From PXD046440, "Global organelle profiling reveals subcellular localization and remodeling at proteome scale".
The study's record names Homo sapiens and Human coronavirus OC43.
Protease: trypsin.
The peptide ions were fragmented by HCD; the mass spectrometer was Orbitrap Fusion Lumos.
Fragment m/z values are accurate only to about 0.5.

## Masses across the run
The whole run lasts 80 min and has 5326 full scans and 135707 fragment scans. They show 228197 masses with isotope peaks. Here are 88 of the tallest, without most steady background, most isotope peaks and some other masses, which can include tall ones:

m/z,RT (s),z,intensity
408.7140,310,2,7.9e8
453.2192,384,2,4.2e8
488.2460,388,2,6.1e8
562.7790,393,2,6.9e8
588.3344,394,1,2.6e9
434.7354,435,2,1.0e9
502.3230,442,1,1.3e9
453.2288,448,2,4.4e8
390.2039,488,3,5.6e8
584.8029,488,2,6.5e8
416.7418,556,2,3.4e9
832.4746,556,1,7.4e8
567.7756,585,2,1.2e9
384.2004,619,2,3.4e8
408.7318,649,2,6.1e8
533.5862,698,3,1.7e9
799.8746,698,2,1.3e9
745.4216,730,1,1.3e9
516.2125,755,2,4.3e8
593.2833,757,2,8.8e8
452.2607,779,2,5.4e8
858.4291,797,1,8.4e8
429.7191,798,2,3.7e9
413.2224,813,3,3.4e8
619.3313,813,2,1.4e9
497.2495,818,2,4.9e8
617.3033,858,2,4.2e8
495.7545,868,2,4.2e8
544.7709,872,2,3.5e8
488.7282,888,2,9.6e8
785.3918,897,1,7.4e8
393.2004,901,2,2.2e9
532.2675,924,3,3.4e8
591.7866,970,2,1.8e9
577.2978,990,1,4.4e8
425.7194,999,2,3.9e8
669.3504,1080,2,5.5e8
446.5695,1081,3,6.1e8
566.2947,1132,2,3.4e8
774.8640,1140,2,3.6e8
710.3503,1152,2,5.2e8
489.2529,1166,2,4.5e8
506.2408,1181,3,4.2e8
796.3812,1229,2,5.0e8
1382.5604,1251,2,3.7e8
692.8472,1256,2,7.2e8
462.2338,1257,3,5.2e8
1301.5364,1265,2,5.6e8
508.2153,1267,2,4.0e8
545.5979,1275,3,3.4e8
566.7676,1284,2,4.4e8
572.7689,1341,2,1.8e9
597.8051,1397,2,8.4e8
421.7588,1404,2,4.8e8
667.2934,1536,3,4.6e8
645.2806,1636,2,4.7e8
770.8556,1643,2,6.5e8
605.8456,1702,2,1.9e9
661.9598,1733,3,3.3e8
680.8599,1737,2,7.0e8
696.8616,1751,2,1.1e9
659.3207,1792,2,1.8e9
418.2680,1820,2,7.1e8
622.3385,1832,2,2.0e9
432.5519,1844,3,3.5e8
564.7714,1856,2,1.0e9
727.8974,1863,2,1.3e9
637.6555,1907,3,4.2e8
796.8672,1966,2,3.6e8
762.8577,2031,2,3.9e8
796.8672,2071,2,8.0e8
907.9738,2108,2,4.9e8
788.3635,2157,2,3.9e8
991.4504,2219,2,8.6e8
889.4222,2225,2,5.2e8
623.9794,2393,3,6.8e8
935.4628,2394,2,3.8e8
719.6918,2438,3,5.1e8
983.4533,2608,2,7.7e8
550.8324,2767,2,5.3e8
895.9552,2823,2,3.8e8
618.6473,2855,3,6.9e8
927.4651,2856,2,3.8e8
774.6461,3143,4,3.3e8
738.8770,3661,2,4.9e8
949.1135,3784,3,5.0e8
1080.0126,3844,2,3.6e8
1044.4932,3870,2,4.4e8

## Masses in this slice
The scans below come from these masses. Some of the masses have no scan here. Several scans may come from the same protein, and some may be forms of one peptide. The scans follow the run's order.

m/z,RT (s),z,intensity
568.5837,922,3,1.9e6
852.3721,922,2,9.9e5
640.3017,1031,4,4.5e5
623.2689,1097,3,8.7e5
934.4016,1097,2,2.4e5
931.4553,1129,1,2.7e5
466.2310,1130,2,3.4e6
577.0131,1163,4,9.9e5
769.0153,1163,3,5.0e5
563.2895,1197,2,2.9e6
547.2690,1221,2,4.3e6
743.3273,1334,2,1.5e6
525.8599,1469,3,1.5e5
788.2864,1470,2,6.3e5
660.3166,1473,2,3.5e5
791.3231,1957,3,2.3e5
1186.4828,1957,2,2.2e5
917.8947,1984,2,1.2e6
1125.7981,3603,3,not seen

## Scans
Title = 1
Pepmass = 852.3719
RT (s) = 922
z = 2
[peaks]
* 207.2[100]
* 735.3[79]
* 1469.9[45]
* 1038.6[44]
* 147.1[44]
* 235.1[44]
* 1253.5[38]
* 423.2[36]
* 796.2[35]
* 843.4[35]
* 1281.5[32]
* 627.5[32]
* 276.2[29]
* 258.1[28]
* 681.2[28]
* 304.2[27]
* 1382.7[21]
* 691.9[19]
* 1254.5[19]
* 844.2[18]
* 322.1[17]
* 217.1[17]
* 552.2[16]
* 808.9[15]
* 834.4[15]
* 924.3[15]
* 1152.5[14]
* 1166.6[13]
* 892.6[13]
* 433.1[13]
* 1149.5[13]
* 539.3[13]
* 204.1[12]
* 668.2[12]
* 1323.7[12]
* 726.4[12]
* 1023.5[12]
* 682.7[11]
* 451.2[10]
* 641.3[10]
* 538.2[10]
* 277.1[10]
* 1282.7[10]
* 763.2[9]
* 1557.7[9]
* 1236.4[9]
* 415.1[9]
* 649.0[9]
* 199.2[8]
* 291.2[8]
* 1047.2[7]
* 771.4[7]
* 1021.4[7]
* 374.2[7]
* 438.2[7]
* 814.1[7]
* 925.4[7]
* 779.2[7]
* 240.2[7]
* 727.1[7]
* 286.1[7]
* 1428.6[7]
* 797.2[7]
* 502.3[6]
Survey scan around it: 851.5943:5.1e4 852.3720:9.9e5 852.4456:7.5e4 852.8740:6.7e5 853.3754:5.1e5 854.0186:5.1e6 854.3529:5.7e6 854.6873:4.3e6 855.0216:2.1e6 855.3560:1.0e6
Annotated peaks: 147.1 y1; 207.2 a2; 217.1 b2-H2O; 235.1 b2; 258.1 y2-H2O; 276.2 y2; 304.2 b3-H2O; 322.1 b3; 423.2 y3; 433.1 b4-H2O; 451.2 b4; 538.2 b5; 552.2 y4; 627.5 y10^2; 641.3 b11^2; 681.2 y5; 691.9 y11^2; 726.4 y12-H2O^2; 735.3 y12^2; 763.2 b7-NH3; 796.2 y6; 797.2 y6 M+1; 808.9 y13^2; 843.4 p-H2O^2; 924.3 y7; 925.4 y7 M+1; 1021.4 y8-NH3; 1023.5 b9; 1038.6 y8; 1149.5 y9-NH3; 1152.5 b10; 1166.6 y9; 1253.5 y10; 1254.5 y10 M+1; 1281.5 b11; 1282.7 b11 M+1; 1382.7 y11; 1428.6 b12; 1469.9 y12; 1557.7 b13
Assignment: SFSESQNKDEEFEK
Conf.: near certain
Source protein: Microtubule-associated protein 9 (MAP9, Q49MG5)

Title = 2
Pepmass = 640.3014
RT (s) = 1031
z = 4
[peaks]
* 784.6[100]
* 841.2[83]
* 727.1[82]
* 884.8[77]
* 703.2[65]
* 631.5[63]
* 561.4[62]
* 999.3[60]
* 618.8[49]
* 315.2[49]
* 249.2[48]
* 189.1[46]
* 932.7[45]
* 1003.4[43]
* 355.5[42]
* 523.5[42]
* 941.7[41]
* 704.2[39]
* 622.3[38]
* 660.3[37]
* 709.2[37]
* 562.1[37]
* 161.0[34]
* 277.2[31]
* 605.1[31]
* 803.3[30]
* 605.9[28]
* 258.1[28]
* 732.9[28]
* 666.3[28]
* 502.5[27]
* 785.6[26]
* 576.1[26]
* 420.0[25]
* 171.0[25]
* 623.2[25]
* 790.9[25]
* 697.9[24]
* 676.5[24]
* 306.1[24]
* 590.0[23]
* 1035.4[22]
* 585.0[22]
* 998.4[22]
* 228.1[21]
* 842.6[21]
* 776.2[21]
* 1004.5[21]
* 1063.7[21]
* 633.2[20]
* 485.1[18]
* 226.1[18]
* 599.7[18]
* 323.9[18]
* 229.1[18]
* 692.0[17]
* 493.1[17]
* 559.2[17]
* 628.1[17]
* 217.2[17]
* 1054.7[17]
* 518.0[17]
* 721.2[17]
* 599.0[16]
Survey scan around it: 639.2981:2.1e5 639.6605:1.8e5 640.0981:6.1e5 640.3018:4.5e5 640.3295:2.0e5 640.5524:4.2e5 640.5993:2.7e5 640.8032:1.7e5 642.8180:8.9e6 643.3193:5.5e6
Annotated peaks: 161.0 a2; 171.0 b2-H2O; 189.1 b2; 258.1 b3-H2O; 355.5 y6^2; 485.1 y12^3; 493.1 y8^2; 523.5 y13^3; 561.4 y9^2 or y14^3; 618.8 y10^2; 666.3 y17^3; 676.5 y11^2; 709.2 y6 or y18^3; 727.1 y12^2; 732.9 y19^3; 784.6 y13^2; 790.9 y21^3; 841.2 y14^2; 884.8 y15^2; 941.7 y16^2; 998.4 y17^2
Assignment: STSSAENNSLDTDDHFKPSPRPR
Conf.: near certain
Source protein: Microtubule-associated protein 9 (MAP9, Q49MG5)

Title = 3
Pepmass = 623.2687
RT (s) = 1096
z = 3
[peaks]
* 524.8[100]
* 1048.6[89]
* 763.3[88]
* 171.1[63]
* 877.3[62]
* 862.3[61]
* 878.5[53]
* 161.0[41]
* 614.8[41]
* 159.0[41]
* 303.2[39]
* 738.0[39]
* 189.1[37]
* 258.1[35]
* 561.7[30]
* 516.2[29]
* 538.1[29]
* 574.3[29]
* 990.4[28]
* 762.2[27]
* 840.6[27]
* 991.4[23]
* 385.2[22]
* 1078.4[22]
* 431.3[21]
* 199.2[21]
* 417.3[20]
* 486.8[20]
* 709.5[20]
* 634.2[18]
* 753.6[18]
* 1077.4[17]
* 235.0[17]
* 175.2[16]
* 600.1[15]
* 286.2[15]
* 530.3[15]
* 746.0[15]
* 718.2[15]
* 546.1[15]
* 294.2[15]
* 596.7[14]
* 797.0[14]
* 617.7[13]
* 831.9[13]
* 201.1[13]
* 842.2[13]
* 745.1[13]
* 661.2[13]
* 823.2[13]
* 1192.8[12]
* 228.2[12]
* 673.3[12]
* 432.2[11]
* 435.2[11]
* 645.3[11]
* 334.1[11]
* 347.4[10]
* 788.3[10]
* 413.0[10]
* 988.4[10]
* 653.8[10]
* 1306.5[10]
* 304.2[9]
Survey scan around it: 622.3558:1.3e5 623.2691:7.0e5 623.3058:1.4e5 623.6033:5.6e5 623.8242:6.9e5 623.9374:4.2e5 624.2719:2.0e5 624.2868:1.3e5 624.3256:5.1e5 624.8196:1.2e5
Annotated peaks: 161.0 a2; 171.1 b2-H2O; 189.1 b2; 258.1 b3-H2O; 294.2 y2; 431.3 y3; 546.1 y4; 596.7 y10^2; 653.8 y11^2; 661.2 y5; 718.2 y12^2; 753.6 y13^2; 762.2 y6; 797.0 y14^2; 840.6 y15^2; 877.3 y7; 990.4 y8; 1077.4 y9
Assignment: STSSAENNSLDTDDHFK
Conf.: near certain
Source protein: Microtubule-associated protein 9 (MAP9, Q49MG5)

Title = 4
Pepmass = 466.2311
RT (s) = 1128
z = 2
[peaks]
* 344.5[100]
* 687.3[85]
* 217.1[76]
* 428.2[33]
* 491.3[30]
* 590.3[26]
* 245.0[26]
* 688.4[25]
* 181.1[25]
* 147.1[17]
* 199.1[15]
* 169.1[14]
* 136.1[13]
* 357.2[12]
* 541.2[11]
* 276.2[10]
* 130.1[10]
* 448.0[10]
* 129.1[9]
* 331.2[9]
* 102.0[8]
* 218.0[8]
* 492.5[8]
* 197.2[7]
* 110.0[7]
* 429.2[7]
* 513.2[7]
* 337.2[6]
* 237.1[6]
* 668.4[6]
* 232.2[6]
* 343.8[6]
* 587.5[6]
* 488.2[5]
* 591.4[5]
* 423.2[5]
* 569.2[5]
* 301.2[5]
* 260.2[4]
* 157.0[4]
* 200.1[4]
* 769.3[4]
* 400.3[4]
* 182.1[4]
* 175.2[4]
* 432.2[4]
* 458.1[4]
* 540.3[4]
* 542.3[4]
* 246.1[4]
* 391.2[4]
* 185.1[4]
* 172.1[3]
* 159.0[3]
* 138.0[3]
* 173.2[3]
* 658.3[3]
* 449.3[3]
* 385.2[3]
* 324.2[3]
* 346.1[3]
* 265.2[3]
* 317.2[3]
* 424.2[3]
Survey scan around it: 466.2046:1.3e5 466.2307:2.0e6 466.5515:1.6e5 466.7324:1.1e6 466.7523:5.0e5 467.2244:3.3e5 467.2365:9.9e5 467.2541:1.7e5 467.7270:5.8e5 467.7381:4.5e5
Annotated peaks: 129.1 y1-H2O; 130.1 y1-NH3; 147.1 y1; 217.1 a2; 245.0 b2; 260.2 y2; 331.2 y3; 344.5 y6^2; 423.2 b4-H2O; 491.3 y4; 492.5 y4 M+1; 590.3 y5; 591.4 y5 M+1; 687.3 y6; 688.4 y6 M+1
Assignment: DEPVC[Carbamidomethyl]AIK
Conf.: near certain
Source protein: Microtubule-associated protein 9 (MAP9, Q49MG5)

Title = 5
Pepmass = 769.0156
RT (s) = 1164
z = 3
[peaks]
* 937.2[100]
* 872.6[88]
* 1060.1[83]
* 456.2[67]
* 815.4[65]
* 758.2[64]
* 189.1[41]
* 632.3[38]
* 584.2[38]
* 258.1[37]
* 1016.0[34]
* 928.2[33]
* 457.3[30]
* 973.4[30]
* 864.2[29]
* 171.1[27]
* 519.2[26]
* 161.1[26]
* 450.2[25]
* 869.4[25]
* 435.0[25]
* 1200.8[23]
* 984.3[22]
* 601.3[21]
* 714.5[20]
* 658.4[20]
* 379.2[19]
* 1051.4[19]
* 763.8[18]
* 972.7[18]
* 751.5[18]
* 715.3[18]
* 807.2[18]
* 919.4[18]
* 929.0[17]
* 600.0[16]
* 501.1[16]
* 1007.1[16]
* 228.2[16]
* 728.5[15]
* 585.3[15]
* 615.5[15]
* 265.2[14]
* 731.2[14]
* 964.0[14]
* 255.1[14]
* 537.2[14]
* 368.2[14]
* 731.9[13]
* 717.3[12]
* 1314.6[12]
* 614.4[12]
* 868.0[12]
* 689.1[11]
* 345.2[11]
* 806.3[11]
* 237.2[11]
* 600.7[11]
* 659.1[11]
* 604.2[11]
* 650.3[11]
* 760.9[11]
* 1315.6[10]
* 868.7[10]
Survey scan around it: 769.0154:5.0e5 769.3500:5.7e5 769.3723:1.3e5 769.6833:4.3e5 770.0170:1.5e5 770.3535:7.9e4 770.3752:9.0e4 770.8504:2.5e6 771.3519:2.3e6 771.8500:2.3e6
Against scan 2, this peptide measures about 253.15 Da lighter. The peaks in common include scan 2's b2. Moved by the same mass, divided by the ion's charge: that scan's y12^2 to 600.7 (y10^2 here), y14^2 to 714.5 (y12^2 here), y15^2 to 758.2 (y13^2 here).
Annotated peaks: 161.1 a2; 189.1 b2; 255.1 y2-NH3; 258.1 b3-H2O; 435.0 y7^2; 456.2 y4; 584.2 y5; 585.3 y5 M+1; 600.7 y10^2; 604.2 b12^2; 714.5 y12^2; 731.2 y6; 758.2 y13^2; 1016.0 y18^2; 1314.6 y11; 1315.6 y11 M+1
Assignment: STSSAENNSLDTDDHFKPSPR
Conf.: near certain
Source protein: Microtubule-associated protein 9 (MAP9, Q49MG5)

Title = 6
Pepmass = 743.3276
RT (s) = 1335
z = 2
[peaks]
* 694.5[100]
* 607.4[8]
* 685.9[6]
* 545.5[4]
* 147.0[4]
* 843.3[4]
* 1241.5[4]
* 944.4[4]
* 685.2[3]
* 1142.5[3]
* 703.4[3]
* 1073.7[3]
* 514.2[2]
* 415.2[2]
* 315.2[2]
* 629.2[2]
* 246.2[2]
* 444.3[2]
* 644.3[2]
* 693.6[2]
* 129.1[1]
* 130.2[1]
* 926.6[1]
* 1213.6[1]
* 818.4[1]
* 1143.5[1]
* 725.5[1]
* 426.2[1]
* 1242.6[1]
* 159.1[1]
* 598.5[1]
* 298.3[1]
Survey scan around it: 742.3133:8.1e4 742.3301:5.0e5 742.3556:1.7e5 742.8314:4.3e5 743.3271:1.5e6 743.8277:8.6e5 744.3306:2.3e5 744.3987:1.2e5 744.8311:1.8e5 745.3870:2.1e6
Annotated peaks: 147.0 y1; 246.2 y2; 315.2 y3-H3PO4; 444.3 y4-H3PO4; 514.2 b4; 545.5 y5-H3PO4; 629.2 b5; 644.3 y6-H3PO4; 694.5 p-H3PO4^2; 843.3 b7; 944.4 b8; 1142.5 b10-H3PO4; 1143.5 b10-H3PO4 M+1; 1241.5 b11-H3PO4; 1242.6 b11-H3PO4 M+1
Assignment: RELDDDVTES[Phospho]VK
Conf.: very likely
Source protein: Sodium-dependent neutral amino acid transporter B(0)AT2 (SLC6A15, Q9H2J7)

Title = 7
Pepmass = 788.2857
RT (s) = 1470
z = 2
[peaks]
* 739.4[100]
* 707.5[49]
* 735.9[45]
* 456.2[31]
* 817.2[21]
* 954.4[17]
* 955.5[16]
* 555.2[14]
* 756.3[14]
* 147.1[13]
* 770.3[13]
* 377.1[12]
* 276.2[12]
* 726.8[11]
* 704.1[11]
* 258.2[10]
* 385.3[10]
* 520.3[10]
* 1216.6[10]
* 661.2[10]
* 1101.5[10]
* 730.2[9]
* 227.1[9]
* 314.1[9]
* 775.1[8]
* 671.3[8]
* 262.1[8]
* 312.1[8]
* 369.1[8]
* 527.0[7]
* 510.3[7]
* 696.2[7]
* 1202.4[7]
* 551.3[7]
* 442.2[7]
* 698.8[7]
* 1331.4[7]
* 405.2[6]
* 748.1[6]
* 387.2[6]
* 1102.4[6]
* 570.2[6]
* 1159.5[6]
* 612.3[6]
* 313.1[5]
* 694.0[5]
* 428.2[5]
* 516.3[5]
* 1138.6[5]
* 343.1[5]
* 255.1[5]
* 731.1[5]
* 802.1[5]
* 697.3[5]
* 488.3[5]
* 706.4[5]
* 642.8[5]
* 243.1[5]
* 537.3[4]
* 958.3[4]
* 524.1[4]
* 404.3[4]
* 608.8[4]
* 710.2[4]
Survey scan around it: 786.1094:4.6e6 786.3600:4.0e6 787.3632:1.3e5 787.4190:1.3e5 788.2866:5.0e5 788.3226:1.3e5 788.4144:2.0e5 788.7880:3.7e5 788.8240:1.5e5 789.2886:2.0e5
Annotated peaks: 147.1 y1; 258.2 y2-H2O; 262.1 b2; 276.2 y2; 377.1 b3; 387.2 y3-H2O; 405.2 y3; 520.3 y4; 524.1 b4; 537.3 b9-H3PO4^2; 551.3 y9-H3PO4^2; 608.8 y10-H3PO4^2; 661.2 b5; 704.1 y6-H3PO4; 739.4 p-H3PO4^2; 756.3 b6-H2O; 802.1 y6; 817.2 y7-H3PO4; 954.4 y8-H3PO4; 958.3 b8-H3PO4; 1101.5 y9-H3PO4; 1102.4 y9-H3PO4 M+1; 1202.4 b10-H3PO4; 1216.6 y10-H3PO4; 1331.4 b11-H3PO4
Assignment: M[Oxidation]NDFHIS[Phospho]DDEEK
Conf.: very likely
Source protein: Microtubule-associated protein 9 (MAP9, Q49MG5)

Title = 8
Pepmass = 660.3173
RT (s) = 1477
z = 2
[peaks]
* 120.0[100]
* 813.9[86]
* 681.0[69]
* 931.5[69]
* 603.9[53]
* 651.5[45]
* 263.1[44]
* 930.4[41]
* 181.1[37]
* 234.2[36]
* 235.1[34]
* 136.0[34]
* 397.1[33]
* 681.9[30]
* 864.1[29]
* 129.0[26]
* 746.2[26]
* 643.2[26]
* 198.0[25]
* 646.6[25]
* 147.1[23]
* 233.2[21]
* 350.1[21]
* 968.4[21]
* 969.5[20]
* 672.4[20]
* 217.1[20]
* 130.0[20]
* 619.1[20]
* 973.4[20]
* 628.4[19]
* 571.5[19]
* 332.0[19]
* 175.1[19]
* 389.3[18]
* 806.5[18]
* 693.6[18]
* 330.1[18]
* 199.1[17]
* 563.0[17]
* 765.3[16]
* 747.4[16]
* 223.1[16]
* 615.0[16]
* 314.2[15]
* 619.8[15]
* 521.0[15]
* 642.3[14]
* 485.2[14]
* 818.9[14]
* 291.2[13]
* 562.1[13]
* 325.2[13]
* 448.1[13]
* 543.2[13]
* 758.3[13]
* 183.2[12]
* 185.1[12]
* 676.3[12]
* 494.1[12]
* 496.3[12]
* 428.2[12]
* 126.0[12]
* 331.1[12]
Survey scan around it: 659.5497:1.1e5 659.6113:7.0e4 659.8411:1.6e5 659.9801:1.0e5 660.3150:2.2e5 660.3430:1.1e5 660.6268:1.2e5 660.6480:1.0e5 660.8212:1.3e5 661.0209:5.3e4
Annotated peaks: 120.0 imm F; 129.0 y1-H2O; 147.1 y1; 183.2 a2; 325.2 y6^2; 448.1 y4-NH3; 562.1 y5; 603.9 y11^2; 651.5 p-H2O^2; 746.2 y7; 747.4 y7 M+1; 758.3 b7
Assignment: IPSEM[Oxidation]PSPNFGK
Conf.: very likely
Source protein: Sodium-dependent neutral amino acid transporter B(0)AT2 (SLC6A15, Q9H2J7)

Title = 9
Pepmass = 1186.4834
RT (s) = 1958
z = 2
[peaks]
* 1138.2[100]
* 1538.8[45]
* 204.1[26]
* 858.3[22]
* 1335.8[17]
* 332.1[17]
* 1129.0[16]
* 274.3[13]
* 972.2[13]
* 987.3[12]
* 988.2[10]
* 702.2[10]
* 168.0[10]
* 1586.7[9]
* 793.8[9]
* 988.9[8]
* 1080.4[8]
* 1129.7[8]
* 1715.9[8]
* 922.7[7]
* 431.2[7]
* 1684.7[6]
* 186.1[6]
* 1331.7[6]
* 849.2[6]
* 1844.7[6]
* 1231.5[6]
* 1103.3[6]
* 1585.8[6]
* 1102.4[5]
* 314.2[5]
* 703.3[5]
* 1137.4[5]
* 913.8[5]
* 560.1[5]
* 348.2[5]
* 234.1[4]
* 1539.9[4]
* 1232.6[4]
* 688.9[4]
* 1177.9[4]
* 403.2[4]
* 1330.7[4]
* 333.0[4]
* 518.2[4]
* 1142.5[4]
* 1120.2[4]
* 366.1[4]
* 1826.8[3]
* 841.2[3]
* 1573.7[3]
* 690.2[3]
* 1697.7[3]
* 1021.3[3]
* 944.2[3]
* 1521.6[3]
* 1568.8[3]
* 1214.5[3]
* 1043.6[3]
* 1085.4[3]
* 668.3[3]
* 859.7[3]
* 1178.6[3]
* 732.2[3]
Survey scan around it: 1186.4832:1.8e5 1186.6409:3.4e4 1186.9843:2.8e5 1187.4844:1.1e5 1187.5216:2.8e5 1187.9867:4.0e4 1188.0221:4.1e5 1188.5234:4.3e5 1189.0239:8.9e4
Annotated peaks: 234.1 y2; 314.2 b3-H2O; 332.1 b3; 348.2 y3; 403.2 a4; 431.2 b4; 560.1 b5; 702.2 y6; 703.3 y6 M+1; 793.8 y14-H3PO4^2; 858.3 y7; 944.2 b9-H3PO4; 972.2 y17-H3PO4^2; 987.3 y8; 1080.4 y19-H3PO4^2; 1085.4 y9-NH3; 1102.4 y9; 1129.0 y19^2; 1214.5 y10-NH3; 1231.5 y10; 1232.6 y10 M+1; 1330.7 y11; 1585.8 y14-H3PO4
Assignment: DTDVEEGS[Phospho]EVEDERPAWNSK
Conf.: very likely
Source protein: Sodium-dependent neutral amino acid transporter B(0)AT2 (SLC6A15, Q9H2J7)

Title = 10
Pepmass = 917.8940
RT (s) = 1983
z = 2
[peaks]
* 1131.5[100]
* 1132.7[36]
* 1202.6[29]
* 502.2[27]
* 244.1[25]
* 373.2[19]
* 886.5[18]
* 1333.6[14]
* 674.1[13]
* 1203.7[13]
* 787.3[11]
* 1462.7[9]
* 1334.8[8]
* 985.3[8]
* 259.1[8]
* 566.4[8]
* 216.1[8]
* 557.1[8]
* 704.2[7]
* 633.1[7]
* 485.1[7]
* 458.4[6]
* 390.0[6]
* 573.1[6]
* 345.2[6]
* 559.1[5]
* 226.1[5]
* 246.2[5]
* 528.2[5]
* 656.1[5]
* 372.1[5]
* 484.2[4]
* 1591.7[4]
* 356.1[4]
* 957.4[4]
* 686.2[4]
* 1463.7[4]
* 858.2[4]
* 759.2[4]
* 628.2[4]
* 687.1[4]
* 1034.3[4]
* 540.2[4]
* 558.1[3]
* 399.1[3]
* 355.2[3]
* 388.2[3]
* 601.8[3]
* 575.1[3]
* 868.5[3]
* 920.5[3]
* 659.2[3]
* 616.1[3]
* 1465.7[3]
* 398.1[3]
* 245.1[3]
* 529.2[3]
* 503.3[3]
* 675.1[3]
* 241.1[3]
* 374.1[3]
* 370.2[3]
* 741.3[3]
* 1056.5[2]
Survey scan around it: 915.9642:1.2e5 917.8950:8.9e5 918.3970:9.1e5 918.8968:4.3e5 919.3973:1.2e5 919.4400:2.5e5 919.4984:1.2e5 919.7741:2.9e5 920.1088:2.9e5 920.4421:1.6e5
Annotated peaks: 216.1 a2; 226.1 b2-H2O; 244.1 b2; 246.2 y2; 355.2 b3-H2O; 356.1 b3-NH3; 373.2 b3; 374.1 b3 M+1; 458.4 y4; 484.2 b4-H2O; 485.1 b4-NH3; 502.2 b4; 503.3 b4 M+1; 566.4 y10^2; 601.8 y11^2; 616.1 b5-NH3; 633.1 b5; 686.2 b6-H2O; 704.2 b6; 787.3 y14-H2O^2; 1131.5 y10; 1132.7 y10 M+1; 1202.6 y11; 1203.7 y11 M+1; 1333.6 y12; 1334.8 y12 M+1; 1462.7 y13; 1463.7 y13 M+1; 1591.7 y14
Assignment: NEEEMAPDGC[Carbamidomethyl]EDIVVK
Conf.: near certain
Source protein: Microtubule-associated protein 9 (MAP9, Q49MG5)

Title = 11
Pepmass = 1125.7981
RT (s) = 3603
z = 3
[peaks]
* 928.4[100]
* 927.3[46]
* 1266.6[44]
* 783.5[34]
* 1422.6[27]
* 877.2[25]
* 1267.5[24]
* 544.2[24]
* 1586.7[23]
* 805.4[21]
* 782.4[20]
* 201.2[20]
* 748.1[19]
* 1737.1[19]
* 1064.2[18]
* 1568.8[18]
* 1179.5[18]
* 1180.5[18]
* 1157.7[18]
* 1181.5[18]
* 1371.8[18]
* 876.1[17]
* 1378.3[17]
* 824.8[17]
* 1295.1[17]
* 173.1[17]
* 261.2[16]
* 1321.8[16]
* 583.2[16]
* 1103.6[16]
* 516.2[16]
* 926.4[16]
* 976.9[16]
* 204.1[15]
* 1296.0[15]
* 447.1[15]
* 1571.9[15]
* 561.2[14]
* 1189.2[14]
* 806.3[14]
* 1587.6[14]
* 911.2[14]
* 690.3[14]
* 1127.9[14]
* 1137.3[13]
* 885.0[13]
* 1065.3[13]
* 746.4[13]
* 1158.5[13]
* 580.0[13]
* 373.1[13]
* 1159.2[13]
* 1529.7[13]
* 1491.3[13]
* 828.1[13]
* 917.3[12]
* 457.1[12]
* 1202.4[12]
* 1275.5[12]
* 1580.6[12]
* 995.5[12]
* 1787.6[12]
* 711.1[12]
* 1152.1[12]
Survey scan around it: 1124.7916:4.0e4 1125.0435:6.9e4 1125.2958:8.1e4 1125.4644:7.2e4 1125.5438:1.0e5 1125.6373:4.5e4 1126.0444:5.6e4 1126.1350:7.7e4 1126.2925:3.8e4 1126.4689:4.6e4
Annotated peaks: 261.2 y2; 447.1 y4; 544.2 y5-NH3; 561.2 y5; 690.3 y6; 805.4 y7; 806.3 y7 M+1; 876.1 y8; 1064.2 y20^2 or y10; 1179.5 y11; 1266.6 y12; 1267.5 y12 M+1
Assignment: SSEYSDDFDSDEIVSLGDFSDTSADENSVNK with an M+1 precursor
Conf.: very likely
Source protein: Microtubule-associated protein 9 (MAP9, Q49MG5)

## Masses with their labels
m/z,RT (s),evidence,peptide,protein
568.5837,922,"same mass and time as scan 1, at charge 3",SFSESQNKDEEFEK,MAP9
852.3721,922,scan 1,SFSESQNKDEEFEK,MAP9
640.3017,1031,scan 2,STSSAENNSLDTDDHFKPSPRPR,MAP9
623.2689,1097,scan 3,STSSAENNSLDTDDHFK,MAP9
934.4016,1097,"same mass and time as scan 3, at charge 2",STSSAENNSLDTDDHFK,MAP9
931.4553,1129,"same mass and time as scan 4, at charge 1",DEPVC[Carbamidomethyl]AIK,MAP9
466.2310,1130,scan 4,DEPVC[Carbamidomethyl]AIK,MAP9
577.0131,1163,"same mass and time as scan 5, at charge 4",STSSAENNSLDTDDHFKPSPR,MAP9
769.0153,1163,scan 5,STSSAENNSLDTDDHFKPSPR,MAP9
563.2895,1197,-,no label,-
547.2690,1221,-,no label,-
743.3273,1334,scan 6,RELDDDVTES[Phospho]VK,SLC6A15
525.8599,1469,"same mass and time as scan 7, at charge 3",M[Oxidation]NDFHIS[Phospho]DDEEK,MAP9
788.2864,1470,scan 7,M[Oxidation]NDFHIS[Phospho]DDEEK,MAP9
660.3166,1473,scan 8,IPSEM[Oxidation]PSPNFGK,SLC6A15
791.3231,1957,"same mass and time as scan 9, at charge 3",DTDVEEGS[Phospho]EVEDERPAWNSK,SLC6A15
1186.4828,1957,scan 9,DTDVEEGS[Phospho]EVEDERPAWNSK,SLC6A15
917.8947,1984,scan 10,NEEEMAPDGC[Carbamidomethyl]EDIVVK,MAP9
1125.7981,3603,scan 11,SSEYSDDFDSDEIVSLGDFSDTSADENSVNK with an M+1 precursor,MAP9

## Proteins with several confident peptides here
- Scans 1, 2, 3, 4, 5, 7, 10 and 11: 8 peptides of Microtubule-associated protein 9 (MAP9, Q49MG5). These scans cover residues 41-71, 73-84, 104-141 and 157-179 of its 647 residues.
- Scans 6, 8 and 9: 3 peptides of Sodium-dependent neutral amino acid transporter B(0)AT2 (SLC6A15, Q9H2J7). These scans cover residues 10-21, 48-67 and 681-692 of its 730 residues.